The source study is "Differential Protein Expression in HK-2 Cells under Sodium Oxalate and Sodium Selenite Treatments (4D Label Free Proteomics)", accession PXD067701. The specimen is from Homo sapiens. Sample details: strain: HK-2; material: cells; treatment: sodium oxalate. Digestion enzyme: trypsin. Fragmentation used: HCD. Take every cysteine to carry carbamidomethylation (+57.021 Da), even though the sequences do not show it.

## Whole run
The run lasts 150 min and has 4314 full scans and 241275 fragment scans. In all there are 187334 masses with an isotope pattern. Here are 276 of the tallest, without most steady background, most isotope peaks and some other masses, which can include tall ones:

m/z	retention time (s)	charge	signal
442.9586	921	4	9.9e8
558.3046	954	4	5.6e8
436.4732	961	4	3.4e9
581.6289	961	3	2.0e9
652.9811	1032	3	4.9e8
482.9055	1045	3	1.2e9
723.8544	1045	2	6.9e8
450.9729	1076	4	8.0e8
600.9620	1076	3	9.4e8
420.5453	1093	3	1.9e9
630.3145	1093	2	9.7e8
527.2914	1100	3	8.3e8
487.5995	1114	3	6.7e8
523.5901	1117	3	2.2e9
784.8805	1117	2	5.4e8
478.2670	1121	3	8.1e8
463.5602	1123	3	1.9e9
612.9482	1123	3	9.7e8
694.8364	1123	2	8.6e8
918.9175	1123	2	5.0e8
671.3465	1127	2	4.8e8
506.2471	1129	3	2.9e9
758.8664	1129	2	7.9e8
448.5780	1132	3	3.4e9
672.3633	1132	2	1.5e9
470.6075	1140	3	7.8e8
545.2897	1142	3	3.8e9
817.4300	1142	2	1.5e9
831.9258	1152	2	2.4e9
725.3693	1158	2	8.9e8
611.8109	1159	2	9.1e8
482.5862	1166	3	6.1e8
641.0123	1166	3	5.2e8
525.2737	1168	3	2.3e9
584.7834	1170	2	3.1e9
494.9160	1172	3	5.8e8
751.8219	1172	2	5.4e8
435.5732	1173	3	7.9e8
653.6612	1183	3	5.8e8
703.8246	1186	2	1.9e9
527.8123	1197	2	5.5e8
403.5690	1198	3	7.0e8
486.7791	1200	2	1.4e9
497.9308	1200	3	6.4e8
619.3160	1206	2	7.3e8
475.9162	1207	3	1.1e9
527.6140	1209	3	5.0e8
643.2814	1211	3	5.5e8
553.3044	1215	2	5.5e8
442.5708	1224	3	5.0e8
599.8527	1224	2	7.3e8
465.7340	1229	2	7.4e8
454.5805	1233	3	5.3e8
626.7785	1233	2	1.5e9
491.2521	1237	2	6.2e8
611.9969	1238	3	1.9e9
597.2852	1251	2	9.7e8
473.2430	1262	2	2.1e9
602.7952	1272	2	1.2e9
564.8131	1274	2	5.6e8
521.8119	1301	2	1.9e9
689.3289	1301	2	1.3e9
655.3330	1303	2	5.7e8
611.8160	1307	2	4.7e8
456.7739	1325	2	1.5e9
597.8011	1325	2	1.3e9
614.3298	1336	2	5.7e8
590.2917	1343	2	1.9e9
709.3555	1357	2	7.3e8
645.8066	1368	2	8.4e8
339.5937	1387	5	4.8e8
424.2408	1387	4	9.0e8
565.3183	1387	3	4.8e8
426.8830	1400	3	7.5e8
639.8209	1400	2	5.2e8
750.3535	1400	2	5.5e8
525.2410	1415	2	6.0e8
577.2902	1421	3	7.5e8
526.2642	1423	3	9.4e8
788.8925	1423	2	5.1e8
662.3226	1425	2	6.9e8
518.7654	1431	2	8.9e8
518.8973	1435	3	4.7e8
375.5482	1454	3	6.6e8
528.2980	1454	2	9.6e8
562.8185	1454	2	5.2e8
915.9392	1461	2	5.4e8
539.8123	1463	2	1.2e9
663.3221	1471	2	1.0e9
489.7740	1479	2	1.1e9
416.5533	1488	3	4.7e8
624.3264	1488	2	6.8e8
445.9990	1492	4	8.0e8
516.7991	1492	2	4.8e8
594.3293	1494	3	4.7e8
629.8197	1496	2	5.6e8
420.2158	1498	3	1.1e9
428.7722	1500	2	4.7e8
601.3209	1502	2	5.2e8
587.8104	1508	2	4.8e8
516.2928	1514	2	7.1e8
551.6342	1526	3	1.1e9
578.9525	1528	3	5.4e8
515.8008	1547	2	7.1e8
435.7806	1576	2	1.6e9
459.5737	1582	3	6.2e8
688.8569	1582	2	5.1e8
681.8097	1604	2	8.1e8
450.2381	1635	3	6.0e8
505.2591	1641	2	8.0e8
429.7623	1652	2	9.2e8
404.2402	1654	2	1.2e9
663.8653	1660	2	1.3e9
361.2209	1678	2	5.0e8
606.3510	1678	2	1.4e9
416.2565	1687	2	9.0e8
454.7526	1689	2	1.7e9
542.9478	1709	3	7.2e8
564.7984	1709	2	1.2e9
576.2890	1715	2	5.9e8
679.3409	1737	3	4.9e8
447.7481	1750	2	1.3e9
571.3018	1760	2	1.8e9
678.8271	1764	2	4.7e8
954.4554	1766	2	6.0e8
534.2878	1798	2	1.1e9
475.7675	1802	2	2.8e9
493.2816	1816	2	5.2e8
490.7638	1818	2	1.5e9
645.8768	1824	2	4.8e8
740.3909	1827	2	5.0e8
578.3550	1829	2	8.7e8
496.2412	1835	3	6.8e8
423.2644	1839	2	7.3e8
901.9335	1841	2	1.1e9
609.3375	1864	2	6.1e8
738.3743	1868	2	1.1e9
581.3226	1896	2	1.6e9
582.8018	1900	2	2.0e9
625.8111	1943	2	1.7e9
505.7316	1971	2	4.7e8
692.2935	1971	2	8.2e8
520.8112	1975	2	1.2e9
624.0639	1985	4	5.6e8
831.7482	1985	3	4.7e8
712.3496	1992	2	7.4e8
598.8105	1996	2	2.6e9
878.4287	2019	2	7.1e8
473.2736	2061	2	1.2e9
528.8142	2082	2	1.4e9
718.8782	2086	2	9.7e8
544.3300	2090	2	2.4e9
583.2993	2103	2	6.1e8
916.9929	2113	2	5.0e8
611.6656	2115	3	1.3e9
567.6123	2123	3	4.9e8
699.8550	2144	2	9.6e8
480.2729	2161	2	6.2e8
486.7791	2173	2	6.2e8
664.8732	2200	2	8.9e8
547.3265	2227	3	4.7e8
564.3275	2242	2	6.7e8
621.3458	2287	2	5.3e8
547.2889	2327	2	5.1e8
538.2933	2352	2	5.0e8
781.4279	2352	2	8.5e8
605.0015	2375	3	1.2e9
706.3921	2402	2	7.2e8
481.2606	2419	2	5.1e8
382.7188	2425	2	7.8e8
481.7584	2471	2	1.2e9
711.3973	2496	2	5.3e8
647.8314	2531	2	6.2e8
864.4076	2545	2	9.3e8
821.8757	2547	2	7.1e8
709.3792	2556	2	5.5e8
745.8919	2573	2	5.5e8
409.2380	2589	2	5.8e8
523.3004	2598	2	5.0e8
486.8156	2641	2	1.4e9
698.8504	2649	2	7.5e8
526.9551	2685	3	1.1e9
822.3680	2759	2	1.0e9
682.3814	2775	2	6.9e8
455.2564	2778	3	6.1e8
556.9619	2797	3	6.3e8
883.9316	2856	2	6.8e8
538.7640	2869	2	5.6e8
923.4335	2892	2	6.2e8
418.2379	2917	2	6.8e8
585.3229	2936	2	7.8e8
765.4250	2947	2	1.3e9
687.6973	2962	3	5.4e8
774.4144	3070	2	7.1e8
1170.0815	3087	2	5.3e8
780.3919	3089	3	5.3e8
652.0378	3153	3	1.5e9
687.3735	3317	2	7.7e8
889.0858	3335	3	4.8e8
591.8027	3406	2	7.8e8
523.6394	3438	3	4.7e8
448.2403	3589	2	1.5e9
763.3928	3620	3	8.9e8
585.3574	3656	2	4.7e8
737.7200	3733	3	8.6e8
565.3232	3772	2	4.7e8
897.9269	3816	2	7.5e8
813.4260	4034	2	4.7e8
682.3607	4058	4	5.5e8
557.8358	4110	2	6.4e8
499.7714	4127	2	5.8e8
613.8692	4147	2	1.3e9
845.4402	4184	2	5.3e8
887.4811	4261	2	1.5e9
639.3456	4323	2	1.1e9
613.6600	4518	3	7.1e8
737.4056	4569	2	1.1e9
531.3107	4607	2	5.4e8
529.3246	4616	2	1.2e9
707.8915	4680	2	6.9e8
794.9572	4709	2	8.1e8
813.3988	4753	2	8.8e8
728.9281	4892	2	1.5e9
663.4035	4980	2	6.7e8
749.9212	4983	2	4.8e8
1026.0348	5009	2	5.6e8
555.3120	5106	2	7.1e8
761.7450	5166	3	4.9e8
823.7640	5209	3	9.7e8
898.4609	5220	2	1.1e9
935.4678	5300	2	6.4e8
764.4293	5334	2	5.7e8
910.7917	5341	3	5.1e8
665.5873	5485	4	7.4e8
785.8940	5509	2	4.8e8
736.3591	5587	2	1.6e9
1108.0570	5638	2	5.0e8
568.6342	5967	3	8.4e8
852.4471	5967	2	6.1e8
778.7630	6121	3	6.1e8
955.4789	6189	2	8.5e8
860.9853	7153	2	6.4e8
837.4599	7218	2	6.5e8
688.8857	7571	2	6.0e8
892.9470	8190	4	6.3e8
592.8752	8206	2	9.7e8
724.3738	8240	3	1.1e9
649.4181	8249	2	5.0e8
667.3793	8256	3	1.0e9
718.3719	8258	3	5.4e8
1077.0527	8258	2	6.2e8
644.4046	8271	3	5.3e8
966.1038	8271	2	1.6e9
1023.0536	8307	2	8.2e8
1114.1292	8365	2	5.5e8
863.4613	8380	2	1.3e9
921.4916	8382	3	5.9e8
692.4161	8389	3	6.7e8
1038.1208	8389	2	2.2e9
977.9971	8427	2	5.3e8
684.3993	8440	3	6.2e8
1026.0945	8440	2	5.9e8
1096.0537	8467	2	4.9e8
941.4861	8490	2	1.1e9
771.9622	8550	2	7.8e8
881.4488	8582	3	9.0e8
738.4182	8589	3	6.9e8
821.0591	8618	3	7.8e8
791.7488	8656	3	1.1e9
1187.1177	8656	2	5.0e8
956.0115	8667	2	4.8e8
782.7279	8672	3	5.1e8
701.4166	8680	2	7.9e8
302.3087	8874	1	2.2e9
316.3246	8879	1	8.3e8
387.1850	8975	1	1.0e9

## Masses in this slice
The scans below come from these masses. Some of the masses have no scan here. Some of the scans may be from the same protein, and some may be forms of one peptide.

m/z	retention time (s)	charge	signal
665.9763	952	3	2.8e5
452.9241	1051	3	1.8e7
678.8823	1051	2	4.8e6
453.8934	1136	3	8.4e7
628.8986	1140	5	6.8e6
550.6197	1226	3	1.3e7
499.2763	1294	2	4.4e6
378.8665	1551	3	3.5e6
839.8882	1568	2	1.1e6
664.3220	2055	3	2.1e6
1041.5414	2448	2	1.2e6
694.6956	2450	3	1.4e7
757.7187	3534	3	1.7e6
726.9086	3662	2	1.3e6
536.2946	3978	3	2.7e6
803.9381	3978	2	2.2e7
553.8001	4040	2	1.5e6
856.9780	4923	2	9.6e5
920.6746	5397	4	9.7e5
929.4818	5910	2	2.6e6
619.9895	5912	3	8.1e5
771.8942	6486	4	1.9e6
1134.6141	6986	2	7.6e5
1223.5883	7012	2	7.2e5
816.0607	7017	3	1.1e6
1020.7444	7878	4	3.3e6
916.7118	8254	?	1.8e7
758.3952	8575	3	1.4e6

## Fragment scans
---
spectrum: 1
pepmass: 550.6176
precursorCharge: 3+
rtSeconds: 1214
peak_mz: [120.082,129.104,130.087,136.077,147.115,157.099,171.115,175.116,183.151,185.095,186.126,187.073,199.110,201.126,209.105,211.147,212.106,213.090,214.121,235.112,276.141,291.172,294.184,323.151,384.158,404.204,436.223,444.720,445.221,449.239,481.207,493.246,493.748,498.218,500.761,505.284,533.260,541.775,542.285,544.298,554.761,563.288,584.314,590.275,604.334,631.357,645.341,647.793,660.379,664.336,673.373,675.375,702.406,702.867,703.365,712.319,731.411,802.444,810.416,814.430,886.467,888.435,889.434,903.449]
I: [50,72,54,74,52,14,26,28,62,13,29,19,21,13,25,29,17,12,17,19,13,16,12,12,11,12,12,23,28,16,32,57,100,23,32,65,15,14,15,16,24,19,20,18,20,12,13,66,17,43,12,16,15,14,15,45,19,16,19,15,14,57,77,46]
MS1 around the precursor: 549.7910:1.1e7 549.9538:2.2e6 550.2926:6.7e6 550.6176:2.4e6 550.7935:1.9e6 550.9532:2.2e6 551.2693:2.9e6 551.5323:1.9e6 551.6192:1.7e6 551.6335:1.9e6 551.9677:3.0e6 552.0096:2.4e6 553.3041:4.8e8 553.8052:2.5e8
Marked peaks: 147.115: y1; 673.373: y6; 703.365: b7; 889.434: b9; 445.221: b9(2+); 129.104: y1-18; 130.087: y1-17; 186.126: y2-18; 436.223: y8-18(2+); 199.110: b2-17; 675.375: a7
Best match: KSLGSTEGESESRPGK isolated at M+1
Conf.: 0.40
Competing matches: none of these (confidence 0.60)

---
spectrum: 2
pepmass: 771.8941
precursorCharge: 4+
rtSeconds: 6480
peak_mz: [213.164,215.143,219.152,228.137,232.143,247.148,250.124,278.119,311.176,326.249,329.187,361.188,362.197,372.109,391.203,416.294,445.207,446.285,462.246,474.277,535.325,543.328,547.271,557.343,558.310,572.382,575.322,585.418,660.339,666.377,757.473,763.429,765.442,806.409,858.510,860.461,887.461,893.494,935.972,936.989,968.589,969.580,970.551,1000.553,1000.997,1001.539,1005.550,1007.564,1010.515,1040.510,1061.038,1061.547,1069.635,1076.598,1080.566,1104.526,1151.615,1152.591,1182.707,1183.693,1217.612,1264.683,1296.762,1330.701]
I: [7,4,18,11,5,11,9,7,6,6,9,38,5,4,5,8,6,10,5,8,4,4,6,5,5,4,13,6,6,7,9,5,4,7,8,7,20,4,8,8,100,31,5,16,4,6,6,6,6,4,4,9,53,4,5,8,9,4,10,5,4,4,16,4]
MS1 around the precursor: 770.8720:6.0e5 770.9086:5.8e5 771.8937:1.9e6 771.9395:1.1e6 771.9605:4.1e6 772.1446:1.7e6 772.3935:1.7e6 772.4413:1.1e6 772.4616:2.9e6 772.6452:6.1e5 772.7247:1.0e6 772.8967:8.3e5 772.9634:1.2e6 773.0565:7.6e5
Marked peaks: 585.418: y5; 858.510: y8; 1076.598: y10; 887.461: y16(2+); 936.989: y17(2+); 1010.515: y18(2+); 1061.038: y19(2+); 228.137: a3; 1061.547: y19(2+) iso1
Best match: ASPGHTPGCVTFVLNDHSMAFTGDALLIR
Conf.: 0.90

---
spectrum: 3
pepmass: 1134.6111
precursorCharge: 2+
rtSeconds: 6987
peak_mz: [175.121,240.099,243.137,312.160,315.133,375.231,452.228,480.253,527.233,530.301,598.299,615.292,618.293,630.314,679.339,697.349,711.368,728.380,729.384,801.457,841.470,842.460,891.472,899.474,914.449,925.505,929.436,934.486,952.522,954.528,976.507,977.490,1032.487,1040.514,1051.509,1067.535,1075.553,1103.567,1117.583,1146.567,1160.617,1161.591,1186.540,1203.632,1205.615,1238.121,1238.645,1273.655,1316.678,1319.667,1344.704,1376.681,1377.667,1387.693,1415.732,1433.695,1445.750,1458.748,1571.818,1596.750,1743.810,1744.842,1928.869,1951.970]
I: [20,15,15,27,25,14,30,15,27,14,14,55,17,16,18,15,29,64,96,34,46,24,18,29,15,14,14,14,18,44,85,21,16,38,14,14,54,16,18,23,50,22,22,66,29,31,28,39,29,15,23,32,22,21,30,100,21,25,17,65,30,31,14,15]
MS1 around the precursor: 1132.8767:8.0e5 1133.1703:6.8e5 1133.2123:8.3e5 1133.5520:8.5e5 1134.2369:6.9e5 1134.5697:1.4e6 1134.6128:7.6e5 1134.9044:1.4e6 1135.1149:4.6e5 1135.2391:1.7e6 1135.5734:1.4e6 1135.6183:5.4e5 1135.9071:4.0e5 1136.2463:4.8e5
Marked peaks: 801.457: y7; 1146.567: y11; 1316.678: y13; 1387.693: y14; 1458.748: y15; 1571.818: y16; 697.349: b6; 952.522: b9; 1186.540: y12-17; 679.339: b6-18; 934.486: b9-18
Best match: YVASYLLAALGGNSSPSAKDIK(carb)
Conf.: 0.40
Competing matches: none of these (confidence 0.60)

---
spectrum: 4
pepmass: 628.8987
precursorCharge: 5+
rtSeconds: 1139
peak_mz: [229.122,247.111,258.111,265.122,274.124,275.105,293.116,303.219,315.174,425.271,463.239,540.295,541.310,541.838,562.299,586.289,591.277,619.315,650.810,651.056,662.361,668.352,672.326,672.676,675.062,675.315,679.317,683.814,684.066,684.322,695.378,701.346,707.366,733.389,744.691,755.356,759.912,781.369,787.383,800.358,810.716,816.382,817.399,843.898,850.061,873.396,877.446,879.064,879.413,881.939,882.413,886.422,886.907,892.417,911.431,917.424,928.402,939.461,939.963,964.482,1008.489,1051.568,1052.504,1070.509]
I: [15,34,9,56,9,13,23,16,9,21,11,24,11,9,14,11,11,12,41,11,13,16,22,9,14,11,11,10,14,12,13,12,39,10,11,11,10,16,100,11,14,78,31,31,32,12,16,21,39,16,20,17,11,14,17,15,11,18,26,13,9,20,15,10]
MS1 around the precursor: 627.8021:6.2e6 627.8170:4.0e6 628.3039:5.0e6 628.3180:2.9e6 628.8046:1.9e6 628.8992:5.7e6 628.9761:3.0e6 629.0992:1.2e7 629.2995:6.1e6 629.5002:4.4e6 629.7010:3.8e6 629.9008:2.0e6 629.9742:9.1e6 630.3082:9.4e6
Marked peaks: 540.295: y4; 668.352: y5; 695.378: y11(2+); 759.912: y12(2+); 881.939: y14(2+); 939.461: y15(2+); 672.326: y16(3+); 701.346: y17(3+); 787.383: y19(3+); 816.382: y20(3+); 850.061: y21(3+); 879.064: y22(3+); 293.116: b2; 275.105: b2-18; 265.122: a2; 939.963: y15(2+) iso1
Best match: EYVNSTSEESHDEDEIRPVQQQDLHR
Conf.: 0.99

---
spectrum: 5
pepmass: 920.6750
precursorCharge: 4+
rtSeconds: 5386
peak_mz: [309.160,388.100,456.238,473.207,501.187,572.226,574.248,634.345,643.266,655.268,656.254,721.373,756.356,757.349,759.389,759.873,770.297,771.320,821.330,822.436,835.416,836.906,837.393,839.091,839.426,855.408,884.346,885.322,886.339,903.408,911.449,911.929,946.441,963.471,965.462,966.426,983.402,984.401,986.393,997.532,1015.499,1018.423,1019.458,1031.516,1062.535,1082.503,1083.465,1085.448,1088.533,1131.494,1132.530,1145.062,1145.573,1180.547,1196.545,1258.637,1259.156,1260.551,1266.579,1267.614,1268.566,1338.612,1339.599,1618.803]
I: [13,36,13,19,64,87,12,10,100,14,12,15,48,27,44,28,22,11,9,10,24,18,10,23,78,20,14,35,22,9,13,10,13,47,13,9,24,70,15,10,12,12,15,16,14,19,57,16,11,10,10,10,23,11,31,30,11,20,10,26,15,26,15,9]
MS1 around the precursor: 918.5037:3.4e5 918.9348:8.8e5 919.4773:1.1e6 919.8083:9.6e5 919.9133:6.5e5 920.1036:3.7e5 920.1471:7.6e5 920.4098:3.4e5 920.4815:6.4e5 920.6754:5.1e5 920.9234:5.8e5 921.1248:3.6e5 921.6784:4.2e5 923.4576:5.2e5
Marked peaks: 634.345: y5; 721.373: y6; 835.416: y7; 963.471: y8; 1062.535: y9; 759.389: y13(2+); 1018.423: b8; 1131.494: b9; 1260.551: b10; 309.160: y5-17(2+); 946.441: y8-17; 965.462: y16-18(2+); 1266.579: y22-17(2+); 886.339: b7-18; 501.187: b8-17(2+)
Best match: GGYYYYHNLETQEGGWDEPPNFVQNSMQLSR
Conf.: 0.90

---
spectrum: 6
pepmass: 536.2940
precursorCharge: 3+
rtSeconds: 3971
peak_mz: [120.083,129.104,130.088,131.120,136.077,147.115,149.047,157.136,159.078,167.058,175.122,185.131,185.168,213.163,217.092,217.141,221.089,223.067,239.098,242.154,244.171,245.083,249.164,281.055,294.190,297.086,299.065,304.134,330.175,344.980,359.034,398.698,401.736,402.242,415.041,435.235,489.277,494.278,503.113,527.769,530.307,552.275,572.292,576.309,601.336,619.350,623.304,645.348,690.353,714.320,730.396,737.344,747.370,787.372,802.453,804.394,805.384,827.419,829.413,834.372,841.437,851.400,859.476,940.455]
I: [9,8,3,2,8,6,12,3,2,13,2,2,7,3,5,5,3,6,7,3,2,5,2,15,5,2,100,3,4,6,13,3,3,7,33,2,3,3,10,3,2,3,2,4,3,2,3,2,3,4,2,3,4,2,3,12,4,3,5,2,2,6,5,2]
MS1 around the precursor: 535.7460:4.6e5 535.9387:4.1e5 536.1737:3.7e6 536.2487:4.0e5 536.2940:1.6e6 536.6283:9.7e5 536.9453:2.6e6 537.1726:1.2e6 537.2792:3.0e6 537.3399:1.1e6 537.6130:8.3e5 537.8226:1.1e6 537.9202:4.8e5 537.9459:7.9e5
Marked peaks: 147.115: y1; 402.242: y4; 489.277: y5; 576.309: y6; 690.353: y7; 747.370: y8; 804.394: y9; 159.078: b2; 435.235: b4; 619.350: b6; 129.104: y1-18; 130.088: y1-17; 787.372: y9-17; 304.134: b3-18; 530.307: b5-18; 601.336: b6-18; 136.077: Imm-Y
Best match: ASYLLAALGGNSSPSAK
Conf.: 0.90

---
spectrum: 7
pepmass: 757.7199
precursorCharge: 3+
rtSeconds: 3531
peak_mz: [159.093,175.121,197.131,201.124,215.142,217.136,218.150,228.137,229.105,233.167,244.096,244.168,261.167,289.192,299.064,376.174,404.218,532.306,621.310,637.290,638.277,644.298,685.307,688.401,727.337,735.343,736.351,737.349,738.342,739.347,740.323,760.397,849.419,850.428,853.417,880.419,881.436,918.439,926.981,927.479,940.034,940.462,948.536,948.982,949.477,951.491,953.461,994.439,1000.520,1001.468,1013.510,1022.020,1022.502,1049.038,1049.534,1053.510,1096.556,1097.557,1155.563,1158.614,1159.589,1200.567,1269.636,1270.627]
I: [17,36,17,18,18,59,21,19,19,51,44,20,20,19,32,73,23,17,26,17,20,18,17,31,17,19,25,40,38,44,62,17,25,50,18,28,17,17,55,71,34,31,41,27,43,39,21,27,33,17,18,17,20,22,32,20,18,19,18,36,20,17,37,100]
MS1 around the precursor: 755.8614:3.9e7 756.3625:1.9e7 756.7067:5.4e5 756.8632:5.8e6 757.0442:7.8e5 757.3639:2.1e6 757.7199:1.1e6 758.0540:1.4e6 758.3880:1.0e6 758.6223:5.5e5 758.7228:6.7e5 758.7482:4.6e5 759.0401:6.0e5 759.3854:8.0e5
Marked peaks: 218.150: y2; 289.192: y3; 404.218: y4; 688.401: y6; 850.428: y16(2+); 1022.020: y19(2+); 229.105: b2; 376.174: b3; 880.419: b8; 685.307: b13(2+); 201.124: y2-17; 1000.520: y9-17; 1013.510: y19-17(2+)
Best match: MPFPVNHGASSEDTLLK(carb)DAAK
Conf.: 0.35
Competing matches: none of these (confidence 0.65)

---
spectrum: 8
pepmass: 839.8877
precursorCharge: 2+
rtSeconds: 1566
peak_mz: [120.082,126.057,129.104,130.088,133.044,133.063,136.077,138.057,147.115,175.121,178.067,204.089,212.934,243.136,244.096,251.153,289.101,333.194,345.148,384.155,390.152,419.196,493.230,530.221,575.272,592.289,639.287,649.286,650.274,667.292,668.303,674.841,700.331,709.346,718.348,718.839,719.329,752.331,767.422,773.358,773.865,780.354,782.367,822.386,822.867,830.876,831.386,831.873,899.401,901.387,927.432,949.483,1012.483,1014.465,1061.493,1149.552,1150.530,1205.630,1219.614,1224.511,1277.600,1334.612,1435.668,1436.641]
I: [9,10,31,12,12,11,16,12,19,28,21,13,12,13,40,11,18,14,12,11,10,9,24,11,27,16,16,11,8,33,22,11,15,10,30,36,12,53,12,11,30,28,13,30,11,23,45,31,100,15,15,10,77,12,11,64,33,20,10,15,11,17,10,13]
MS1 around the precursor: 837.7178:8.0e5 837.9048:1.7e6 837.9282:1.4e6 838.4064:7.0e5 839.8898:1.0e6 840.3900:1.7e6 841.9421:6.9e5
Marked peaks: 175.121: y1; 333.194: y3; 493.230: y4; 592.289: y5; 752.331: y6; 899.401: y7; 1012.483: y8; 1149.552: y9; 575.272: y9(2+); 1277.600: y10; 639.287: y10(2+); 1334.612: y11; 1435.668: y12; 718.348: y12(2+); 782.367: y13(2+); 244.096: b2; 345.148: b3; 530.221: b5; 667.292: b6; 780.354: b7; 927.432: b8; 709.346: y12-18(2+); 773.358: y13-18(2+); 773.865: y13-17(2+); 384.155: b4-18; 649.286: b6-18; 830.876: precursor-18(2+); 251.153: HL internal; 120.082: Imm-F; 133.044: Imm-C(cam)
Best match: DQTGQHLFCVCGTR
Conf.: 0.99

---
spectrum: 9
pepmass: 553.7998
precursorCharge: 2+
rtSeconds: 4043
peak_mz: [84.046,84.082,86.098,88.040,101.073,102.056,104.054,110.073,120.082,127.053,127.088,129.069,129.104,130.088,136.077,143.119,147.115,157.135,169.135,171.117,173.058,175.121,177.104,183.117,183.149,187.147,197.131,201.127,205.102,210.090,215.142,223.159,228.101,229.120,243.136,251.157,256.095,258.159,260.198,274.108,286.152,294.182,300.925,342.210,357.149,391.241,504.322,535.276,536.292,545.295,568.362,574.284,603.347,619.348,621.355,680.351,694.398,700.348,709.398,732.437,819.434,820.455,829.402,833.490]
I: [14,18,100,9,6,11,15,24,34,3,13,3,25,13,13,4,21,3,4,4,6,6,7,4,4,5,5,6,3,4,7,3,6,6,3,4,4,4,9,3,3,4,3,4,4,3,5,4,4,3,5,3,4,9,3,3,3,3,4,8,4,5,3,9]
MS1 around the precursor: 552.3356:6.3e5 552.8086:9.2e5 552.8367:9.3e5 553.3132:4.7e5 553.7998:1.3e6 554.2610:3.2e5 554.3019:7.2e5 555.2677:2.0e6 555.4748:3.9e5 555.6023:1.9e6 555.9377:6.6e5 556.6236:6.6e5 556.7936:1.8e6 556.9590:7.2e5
Marked peaks: 147.115: y1; 260.198: y2; 391.241: y3; 504.322: y4; 619.348: y5; 732.437: y6; 833.490: y7; 173.058: b2; 274.108: b3; 129.104: y1-18; 130.088: y1-17; 256.095: b3-18; 357.149: b4-18; 88.040: a1; 84.082: Imm-K-17; 86.098: Imm-L/I; 104.054: Imm-M
Best match: DGTTLDIMLK
Conf.: 0.99

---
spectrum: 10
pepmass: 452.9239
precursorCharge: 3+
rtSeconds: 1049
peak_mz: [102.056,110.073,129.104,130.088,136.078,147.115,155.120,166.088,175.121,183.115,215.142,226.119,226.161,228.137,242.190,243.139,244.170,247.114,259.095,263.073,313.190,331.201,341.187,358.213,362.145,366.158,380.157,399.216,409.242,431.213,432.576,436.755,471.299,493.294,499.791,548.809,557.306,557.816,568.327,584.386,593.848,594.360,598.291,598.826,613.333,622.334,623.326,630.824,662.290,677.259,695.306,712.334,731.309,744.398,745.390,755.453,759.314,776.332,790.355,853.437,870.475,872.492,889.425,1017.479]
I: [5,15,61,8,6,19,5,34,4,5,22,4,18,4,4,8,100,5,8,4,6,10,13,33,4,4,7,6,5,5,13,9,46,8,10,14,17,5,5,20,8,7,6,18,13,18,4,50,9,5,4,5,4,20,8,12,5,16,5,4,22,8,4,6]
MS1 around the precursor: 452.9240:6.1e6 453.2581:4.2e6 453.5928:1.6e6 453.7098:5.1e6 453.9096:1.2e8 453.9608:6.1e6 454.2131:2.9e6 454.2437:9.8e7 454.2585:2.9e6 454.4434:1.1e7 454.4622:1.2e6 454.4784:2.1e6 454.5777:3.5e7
Marked peaks: 147.115: y1; 244.170: y2; 331.201: y3; 744.398: y7; 872.492: y8; 436.755: y8(2+); 493.294: y9(2+); 557.816: y10(2+); 622.334: y11(2+); 243.139: b2; 557.306: b10(2+); 129.104: y1-18; 130.088: y1-17; 313.190: y3-18; 548.809: y10-18(2+); 613.333: y11-18(2+); 215.142: a2; 102.056: Imm-E
Best match: IEELKGQEVSPK
Conf.: 0.99

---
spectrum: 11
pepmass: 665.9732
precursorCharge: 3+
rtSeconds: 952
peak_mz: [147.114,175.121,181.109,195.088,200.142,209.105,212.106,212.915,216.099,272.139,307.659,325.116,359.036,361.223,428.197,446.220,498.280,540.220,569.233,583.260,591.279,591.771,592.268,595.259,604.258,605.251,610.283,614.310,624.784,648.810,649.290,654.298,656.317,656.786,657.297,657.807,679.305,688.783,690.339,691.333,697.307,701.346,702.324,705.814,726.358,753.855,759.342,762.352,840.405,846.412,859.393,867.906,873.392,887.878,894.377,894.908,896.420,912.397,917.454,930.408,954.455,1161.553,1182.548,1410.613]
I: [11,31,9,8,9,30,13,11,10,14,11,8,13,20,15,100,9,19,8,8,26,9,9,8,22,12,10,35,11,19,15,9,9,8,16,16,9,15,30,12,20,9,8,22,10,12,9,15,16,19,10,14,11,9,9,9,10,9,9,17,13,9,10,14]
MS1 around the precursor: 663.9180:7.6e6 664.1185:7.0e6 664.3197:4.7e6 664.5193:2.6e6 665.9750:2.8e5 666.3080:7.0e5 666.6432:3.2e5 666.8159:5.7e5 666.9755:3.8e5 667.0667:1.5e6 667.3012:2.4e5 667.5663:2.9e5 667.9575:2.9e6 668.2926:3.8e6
Marked peaks: 175.121: y1; 591.279: y5; 690.339: y6; 846.412: y8; 917.454: y9; 1161.553: y11; 894.377: y16(2+); 209.105: b2; 540.220: b9(2+); 604.258: b11(2+); 1410.613: y13-17; 705.814: y13-17(2+); 181.109: a2
Best match: AHICSHEEDAGVVCAGQR
Conf.: 0.90

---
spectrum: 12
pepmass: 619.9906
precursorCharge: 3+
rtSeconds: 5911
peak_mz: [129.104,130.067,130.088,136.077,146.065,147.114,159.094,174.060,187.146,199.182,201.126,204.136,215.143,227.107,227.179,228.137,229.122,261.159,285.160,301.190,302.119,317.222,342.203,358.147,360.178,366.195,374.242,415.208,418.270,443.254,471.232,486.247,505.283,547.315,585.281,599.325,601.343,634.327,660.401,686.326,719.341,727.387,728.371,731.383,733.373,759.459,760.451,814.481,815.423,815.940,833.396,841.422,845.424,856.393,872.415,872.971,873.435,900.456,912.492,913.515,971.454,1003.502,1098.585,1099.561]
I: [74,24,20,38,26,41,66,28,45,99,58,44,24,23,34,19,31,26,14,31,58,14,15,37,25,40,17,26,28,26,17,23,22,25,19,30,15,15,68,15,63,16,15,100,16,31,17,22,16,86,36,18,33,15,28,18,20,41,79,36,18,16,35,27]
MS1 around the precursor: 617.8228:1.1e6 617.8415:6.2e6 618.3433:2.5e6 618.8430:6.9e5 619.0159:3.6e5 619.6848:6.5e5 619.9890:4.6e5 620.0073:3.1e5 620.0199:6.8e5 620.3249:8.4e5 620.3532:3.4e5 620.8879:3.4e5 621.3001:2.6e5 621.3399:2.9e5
Marked peaks: 147.114: y1; 261.159: y2; 374.242: y3; 505.283: y4; 634.327: y5; 731.383: y6; 366.195: y6(2+); 845.424: y7; 174.060: b1; 302.119: b2; 415.208: b3; 129.104: y1-18; 130.088: y1-17; 146.065: a1; 358.147: PME internal; 471.232: PMEI internal
Best match: (ac)-MQLKPMEINPEMLNK
Conf.: 0.99

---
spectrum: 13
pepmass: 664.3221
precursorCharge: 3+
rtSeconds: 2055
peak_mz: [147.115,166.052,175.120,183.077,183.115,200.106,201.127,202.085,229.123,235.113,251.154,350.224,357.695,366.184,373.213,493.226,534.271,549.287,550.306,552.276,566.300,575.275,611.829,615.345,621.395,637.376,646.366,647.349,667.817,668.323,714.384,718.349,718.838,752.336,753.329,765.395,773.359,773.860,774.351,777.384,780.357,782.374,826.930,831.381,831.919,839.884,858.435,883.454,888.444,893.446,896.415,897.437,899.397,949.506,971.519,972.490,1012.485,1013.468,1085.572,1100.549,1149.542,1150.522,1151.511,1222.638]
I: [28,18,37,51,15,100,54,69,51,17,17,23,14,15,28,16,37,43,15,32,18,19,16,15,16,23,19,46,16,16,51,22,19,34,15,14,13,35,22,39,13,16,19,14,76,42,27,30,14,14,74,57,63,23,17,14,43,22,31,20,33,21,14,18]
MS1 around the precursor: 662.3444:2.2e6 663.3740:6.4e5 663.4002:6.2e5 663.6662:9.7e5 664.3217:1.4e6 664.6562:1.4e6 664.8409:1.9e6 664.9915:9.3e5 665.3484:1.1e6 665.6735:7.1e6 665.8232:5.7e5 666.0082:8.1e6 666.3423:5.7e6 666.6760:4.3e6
Relative to scan 8, the neutral mass is about 312.18 Da heavier. Recurring here: scan 8's y4, y6, y7, y8, y9, y9(2+), y12(2+) and y13(2+).
Marked peaks: 175.120: y1; 493.226: y4; 752.336: y6; 899.397: y7; 1012.485: y8; 1149.542: y9; 575.275: y9(2+); 667.817: y11(2+); 718.349: y12(2+); 782.374: y13(2+); 839.884: y14(2+); 896.415: y15(2+); 200.106: b2; 773.359: y13-18(2+); 773.860: y13-17(2+); 831.381: y14-17(2+); 183.077: b2-17; 668.323: y11(2+) iso1
Best match: AQLDQTGQHLFCVCGTR
Conf.: 0.99

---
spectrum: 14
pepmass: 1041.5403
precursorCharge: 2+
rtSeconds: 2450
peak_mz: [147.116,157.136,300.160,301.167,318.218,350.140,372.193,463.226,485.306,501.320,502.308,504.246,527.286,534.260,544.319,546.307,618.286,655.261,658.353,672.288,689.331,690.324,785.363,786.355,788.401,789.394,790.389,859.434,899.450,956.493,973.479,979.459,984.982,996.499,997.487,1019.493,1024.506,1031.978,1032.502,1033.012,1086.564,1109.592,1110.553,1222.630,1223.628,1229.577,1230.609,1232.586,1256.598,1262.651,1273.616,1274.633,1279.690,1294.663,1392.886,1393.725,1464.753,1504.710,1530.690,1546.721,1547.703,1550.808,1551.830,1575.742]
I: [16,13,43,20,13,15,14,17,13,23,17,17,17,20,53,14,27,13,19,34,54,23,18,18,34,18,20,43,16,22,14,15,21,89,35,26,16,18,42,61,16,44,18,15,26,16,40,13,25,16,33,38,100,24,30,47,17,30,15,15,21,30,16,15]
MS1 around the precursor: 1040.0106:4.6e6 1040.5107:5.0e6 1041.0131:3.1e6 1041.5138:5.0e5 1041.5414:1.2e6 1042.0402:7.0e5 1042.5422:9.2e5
Marked peaks: 147.116: y1; 504.246: y4; 618.286: y5; 689.331: y6; 788.401: y7; 859.434: y8; 996.499: y9; 1109.592: y10; 1222.630: y11; 1279.690: y12; 1550.808: y15; 899.450: y17(2+); 956.493: y18(2+); 984.982: y19(2+); 372.193: b4; 973.479: b10; 1086.564: b11; 1223.628: b12; 1294.663: b13; 1393.725: b14; 1464.753: b15; 979.459: y9-17; 1262.651: y12-17; 672.288: b7-18; 785.363: b8-18; 786.355: b8-17; 1032.502: precursor-18(2+); 1033.012: precursor-17(2+)
Best match: IGNSCGTIGLIHAVANNQDK
Conf.: 0.99

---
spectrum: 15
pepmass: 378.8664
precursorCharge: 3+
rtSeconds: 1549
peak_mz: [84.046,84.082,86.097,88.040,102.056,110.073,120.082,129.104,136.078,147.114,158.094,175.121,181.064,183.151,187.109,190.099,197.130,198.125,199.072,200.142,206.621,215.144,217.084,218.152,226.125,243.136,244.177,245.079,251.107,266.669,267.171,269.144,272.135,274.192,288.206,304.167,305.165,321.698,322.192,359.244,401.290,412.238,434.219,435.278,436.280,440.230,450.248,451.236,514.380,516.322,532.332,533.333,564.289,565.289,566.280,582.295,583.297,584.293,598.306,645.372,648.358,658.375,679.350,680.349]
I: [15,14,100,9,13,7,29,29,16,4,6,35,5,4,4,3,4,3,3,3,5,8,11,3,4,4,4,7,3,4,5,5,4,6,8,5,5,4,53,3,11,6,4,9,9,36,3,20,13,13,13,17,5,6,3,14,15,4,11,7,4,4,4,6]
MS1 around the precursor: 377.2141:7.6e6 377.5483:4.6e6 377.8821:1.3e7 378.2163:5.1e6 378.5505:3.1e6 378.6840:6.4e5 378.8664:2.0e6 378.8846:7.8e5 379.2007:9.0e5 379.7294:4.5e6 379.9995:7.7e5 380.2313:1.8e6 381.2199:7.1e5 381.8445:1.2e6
Marked peaks: 175.121: y1; 304.167: y2; 451.236: y3; 226.125: y3(2+); 598.306: y4; 272.135: b2; 440.230: b4; 269.144: b5(2+); 158.094: y1-17; 88.040: a1; 412.238: a4; 84.046: Imm-E-18; 102.056: Imm-E; 120.082: Imm-F
Best match: DRPAPFFER
Conf.: 0.99

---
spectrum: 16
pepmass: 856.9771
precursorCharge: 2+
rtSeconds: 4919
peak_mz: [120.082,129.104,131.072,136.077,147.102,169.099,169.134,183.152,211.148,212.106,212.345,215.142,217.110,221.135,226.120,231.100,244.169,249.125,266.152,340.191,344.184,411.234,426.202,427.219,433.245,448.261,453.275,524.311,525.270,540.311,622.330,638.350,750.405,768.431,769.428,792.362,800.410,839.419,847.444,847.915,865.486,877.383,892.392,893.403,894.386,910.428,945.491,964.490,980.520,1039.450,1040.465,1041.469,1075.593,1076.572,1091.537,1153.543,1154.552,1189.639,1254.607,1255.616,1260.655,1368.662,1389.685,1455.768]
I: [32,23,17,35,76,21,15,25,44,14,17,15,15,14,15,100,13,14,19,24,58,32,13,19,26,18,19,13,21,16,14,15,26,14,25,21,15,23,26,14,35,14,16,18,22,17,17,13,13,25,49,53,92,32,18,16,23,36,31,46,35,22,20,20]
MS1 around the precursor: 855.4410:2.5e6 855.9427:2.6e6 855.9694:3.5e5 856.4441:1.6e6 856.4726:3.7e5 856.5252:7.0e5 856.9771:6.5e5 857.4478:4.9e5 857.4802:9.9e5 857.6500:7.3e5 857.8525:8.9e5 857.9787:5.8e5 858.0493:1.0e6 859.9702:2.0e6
Marked peaks: 750.405: y6; 1075.593: y9; 1189.639: y10; 1260.655: y11; 1389.685: y12; 800.410: y14(2+); 211.148: b2; 453.275: b4; 524.311: b5; 638.350: b6; 129.104: y1-18; 622.330: y11-17(2+); 945.491: b9-18; 183.152: a2; 427.219: PEVT internal; 525.270: PLEAN internal; 120.082: Imm-F
Best match: LPLEANPEVTNQFLK
Conf.: 0.99

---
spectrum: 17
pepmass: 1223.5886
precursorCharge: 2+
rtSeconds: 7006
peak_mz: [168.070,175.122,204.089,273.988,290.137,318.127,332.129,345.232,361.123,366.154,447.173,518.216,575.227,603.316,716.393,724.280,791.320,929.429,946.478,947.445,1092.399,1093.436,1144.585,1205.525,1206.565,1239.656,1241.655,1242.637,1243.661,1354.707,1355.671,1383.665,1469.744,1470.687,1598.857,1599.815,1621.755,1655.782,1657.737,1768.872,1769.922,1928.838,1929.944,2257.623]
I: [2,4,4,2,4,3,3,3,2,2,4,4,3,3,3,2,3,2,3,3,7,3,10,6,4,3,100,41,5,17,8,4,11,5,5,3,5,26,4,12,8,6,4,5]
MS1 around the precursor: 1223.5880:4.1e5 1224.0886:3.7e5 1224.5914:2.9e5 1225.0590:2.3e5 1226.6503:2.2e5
Marked peaks: 175.122: y1; 603.316: y5; 716.393: y6; 946.478: y8; 1144.585: y10; 1241.655: y11; 1354.707: y12; 1469.744: y13; 1655.782: y15; 1768.872: y16; 318.127: b2; 447.173: b3; 518.216: b4; 791.320: b6; 1092.399: b9; 290.137: a2; 332.129: MEA internal
Best match: WMEACLGEDLPPTTELEEGLR
Conf.: 0.99

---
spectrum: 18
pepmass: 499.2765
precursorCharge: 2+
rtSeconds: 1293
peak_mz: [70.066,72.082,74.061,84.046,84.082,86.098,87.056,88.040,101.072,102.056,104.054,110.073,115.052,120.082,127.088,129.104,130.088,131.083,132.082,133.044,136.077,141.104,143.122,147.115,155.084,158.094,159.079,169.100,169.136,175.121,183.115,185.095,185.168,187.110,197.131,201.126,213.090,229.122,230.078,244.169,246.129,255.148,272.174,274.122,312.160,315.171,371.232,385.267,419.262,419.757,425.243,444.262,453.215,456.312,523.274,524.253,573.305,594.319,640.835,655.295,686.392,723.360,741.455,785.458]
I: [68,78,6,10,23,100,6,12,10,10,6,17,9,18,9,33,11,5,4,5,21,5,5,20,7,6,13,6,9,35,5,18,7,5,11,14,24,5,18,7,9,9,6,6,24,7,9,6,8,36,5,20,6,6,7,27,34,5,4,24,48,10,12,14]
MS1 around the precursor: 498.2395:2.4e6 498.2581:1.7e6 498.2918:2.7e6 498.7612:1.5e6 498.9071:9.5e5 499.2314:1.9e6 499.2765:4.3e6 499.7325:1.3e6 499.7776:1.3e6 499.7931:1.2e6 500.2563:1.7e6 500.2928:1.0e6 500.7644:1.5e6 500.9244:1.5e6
Marked peaks: 175.121: y1; 272.174: y2; 444.262: y4; 573.305: y5; 686.392: y6; 785.458: y7; 213.090: b2; 312.160: b3; 425.243: b4; 158.094: y1-17; 255.148: y2-17; 88.040: a1; 185.095: a2; 141.104: AP-28 internal; 169.100: AP internal; 169.136: PV-28 internal; 197.131: PV internal; 70.066: Imm-P; 72.082: Imm-V; 74.061: Imm-T; 84.046: Imm-E-18; 86.098: Imm-L/I; 102.056: Imm-E
Best match: DPVLETAPR
Conf.: 0.99

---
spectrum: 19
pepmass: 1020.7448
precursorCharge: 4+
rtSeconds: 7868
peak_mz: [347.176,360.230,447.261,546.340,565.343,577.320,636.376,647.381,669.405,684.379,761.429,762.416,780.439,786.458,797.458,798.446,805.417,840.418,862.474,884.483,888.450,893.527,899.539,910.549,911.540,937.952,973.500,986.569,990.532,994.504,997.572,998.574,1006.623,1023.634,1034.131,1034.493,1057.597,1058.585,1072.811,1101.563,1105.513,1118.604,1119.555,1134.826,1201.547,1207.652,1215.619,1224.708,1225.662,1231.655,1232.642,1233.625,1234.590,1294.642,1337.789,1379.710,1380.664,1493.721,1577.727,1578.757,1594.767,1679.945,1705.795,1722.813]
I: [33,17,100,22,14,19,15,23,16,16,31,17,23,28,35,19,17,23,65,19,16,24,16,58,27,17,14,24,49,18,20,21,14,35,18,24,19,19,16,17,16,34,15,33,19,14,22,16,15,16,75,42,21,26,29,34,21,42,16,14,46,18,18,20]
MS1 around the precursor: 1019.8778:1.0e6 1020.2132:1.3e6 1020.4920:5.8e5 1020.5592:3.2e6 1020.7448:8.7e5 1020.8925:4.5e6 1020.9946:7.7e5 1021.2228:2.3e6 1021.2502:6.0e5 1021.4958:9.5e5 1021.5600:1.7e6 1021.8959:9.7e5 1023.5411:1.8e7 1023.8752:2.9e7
Marked peaks: 577.320: y5; 805.417: y7; 937.952: y17(2+); 994.504: y18(2+); 347.176: b3
Best match: AQFMSLWDGLDTDHSCQVIVMGATNRPQDLDSAIMR isolated at M+1
Conf.: 0.30
Competing matches: none of these (confidence 0.70)

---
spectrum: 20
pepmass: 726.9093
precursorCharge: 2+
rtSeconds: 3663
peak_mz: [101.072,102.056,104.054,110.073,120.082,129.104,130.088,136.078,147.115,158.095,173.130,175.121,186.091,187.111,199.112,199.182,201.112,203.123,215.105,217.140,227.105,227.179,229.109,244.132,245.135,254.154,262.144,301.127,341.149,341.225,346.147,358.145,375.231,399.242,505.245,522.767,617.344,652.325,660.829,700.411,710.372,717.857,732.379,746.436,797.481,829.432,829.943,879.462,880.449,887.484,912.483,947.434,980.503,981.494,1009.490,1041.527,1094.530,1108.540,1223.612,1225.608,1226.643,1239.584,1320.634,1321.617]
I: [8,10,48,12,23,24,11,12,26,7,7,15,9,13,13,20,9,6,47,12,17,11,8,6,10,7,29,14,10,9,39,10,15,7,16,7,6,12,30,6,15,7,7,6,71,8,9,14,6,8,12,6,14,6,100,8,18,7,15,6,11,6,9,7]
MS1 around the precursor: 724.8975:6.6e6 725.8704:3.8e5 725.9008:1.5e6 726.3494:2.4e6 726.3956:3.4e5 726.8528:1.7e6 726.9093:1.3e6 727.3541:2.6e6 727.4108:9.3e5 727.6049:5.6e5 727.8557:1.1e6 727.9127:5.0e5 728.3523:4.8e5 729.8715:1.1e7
Marked peaks: 175.121: y1; 700.411: y6; 797.481: y7; 399.242: y7(2+); 912.483: y8; 1041.527: y9; 1226.643: y11; 227.179: b2; 341.225: b3; 981.494: b9; 158.095: y1-17; 199.182: a2; 102.056: Imm-E; 104.054: Imm-M
Best match: LINAEDPPMVVVR
Conf.: 0.99

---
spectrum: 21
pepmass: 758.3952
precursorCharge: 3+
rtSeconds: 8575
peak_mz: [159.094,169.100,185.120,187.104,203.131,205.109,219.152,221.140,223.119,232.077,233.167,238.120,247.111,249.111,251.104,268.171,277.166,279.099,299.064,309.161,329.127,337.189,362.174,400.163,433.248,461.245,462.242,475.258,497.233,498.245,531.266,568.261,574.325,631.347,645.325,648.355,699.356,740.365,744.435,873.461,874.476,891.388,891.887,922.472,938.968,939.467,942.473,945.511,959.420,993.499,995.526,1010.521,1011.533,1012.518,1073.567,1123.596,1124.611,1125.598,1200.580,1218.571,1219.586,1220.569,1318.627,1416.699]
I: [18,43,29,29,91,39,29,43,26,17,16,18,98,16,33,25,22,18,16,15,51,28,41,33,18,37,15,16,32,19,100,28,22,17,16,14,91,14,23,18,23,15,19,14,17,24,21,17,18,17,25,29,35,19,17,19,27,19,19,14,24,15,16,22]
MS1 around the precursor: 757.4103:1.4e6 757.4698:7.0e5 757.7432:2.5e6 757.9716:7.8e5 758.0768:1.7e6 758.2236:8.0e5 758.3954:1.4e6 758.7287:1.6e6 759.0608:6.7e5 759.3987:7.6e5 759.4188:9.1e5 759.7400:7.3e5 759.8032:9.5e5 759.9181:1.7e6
Marked peaks: 531.266: y5; 699.356: y7; 942.473: y10; 362.174: b3; 461.245: b4; 574.325: b5; 631.347: b6; 744.435: b7; 873.461: b8; 1218.571: b11; 1200.580: b11-18; 219.152: a2; 433.248: a4; 329.127: PAC internal; 337.189: PAPA internal; 568.261: PAPACA internal
Best match: FVDVLGLEEESLGSVPAPACAL
Conf.: 0.90

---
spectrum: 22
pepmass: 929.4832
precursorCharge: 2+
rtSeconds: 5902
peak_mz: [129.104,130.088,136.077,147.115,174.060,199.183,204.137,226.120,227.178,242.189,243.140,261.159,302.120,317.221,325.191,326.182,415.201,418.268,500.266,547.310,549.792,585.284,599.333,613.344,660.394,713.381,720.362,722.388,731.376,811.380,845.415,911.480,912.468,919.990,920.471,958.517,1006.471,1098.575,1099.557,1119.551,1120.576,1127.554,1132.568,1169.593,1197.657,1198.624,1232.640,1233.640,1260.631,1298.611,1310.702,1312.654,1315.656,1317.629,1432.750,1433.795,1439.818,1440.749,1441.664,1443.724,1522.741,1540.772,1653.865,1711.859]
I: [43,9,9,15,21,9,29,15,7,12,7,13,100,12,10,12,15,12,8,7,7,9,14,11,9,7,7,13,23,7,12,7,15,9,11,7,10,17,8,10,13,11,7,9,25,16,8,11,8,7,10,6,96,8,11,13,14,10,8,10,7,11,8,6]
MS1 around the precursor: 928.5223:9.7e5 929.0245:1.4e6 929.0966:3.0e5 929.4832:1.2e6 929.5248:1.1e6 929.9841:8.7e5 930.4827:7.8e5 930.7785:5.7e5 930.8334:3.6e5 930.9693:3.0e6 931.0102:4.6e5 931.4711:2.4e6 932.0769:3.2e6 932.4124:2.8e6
The same neutral mass as scan 12, in a different charge state and at about the same time. The peaks in common include that scan's b1, b2, b3, y1, y2, y6 and y7.
Marked peaks: 147.115: y1; 261.159: y2; 731.376: y6; 845.415: y7; 958.517: y8; 1315.656: y11; 1443.724: y12; 722.388: y12(2+); 174.060: b1; 302.120: b2; 415.201: b3; 1127.554: b9; 1711.859: b14; 129.104: y1-18; 130.088: y1-17; 713.381: y6-18; 1298.611: y11-17; 920.471: precursor-18(2+); 325.191: INP internal
Best match: (ac)-MQLKPMEINPEMLNK
Conf.: 0.99

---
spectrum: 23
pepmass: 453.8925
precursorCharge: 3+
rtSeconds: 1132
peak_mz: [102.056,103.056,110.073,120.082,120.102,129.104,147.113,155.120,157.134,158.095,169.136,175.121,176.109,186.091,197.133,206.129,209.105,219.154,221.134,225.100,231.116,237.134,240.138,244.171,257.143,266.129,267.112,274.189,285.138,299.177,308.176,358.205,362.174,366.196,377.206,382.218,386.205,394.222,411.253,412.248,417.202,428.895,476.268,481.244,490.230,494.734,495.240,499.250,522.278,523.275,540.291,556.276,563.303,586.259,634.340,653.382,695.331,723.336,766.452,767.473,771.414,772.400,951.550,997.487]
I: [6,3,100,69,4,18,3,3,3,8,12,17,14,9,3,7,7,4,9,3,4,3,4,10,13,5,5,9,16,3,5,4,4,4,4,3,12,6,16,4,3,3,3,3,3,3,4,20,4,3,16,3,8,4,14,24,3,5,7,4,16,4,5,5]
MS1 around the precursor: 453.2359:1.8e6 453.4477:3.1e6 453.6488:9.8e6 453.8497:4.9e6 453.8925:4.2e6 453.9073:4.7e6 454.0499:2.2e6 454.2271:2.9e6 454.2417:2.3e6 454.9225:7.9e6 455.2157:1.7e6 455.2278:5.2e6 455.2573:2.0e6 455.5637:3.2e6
Marked peaks: 175.121: y1; 377.206: y3; 476.268: y4; 563.303: y5; 634.340: y6; 771.414: y7; 386.205: y7(2+); 997.487: y9; 499.250: y9(2+); 556.276: y10(2+); 158.095: y1-17; 231.116: b2-18; 221.134: a2; 209.105: HA internal; 267.112: EH internal; 102.056: Imm-E; 110.073: Imm-H; 120.082: Imm-F
Best match: FTNPEHASVAMR
Conf.: 0.99

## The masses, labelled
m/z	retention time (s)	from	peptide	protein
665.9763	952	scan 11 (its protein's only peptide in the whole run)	AHICSHEEDAGVVCAGQR	SSC5D (rests on one peptide)
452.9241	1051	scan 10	IEELKGQEVSPK	UCHL1
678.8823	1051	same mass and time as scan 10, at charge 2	IEELKGQEVSPK	UCHL1
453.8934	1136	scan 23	FTNPEHASVAMR	RBM3
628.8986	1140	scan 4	EYVNSTSEESHDEDEIRPVQQQDLHR	ATAD1
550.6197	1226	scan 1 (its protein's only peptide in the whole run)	KSLGSTEGESESRPGK isolated at M+1 (only a guess)	RGS14, if the peptide is right (rests on one peptide)
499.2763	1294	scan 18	DPVLETAPR	ETHE1
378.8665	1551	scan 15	DRPAPFFER	EPB41L1
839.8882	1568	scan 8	DQTGQHLFCVCGTR	TBL3
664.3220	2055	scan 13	AQLDQTGQHLFCVCGTR	TBL3
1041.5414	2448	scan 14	IGNSCGTIGLIHAVANNQDK	UCHL1
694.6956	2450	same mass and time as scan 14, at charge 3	IGNSCGTIGLIHAVANNQDK	UCHL1
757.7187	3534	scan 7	MPFPVNHGASSEDTLLK(carb)DAAK (only a guess)	UCHL1, if the peptide is right
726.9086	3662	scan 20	LINAEDPPMVVVR	IQGAP1
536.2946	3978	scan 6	ASYLLAALGGNSSPSAK	RPLP2
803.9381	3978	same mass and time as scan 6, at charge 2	ASYLLAALGGNSSPSAK	RPLP2
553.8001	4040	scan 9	DGTTLDIMLK	NPEPPS
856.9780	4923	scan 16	LPLEANPEVTNQFLK	UCHL3
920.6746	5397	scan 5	GGYYYYHNLETQEGGWDEPPNFVQNSMQLSR	IQGAP1
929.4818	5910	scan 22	(ac)-MQLKPMEINPEMLNK	UCHL1
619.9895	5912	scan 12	(ac)-MQLKPMEINPEMLNK	UCHL1
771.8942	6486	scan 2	ASPGHTPGCVTFVLNDHSMAFTGDALLIR	ETHE1
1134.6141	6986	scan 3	YVASYLLAALGGNSSPSAKDIK(carb) (only a guess)	RPLP2, if the peptide is right
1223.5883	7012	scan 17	WMEACLGEDLPPTTELEEGLR	IQGAP1
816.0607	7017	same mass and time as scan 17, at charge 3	WMEACLGEDLPPTTELEEGLR	IQGAP1
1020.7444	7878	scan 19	AQFMSLWDGLDTDHSCQVIVMGATNRPQDLDSAIMR isolated at M+1 (only a guess)	ATAD1, if the peptide is right
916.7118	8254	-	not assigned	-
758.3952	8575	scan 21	FVDVLGLEEESLGSVPAPACAL	UCHL1

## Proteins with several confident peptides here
- Scans 2 and 18: 2 peptides of Persulfide dioxygenase ETHE1, mitochondrial (ETHE1, O95571). These scans cover residues 52-60 and 131-159 of its 254 residues.
- Scans 5, 17 and 20: 3 peptides of Ras GTPase-activating-like protein IQGAP1 (IQGAP1, P46940). These scans cover residues 53-73, 692-722 and 858-870 of its 1657 residues.
- Scans 8 and 13: 2 peptides of Transducin beta-like protein 3 (TBL3, Q12788). These scans cover residues 30-46 of its 808 residues.
- Scans 10, 12, 14, 21 and 22: 4 peptides of Ubiquitin carboxyl-terminal hydrolase isozyme L1 (UCHL1, P09936). These scans cover residues 1-15, 28-49, 67-78 and 86-105 of its 223 residues. Scan 7 may belong here too.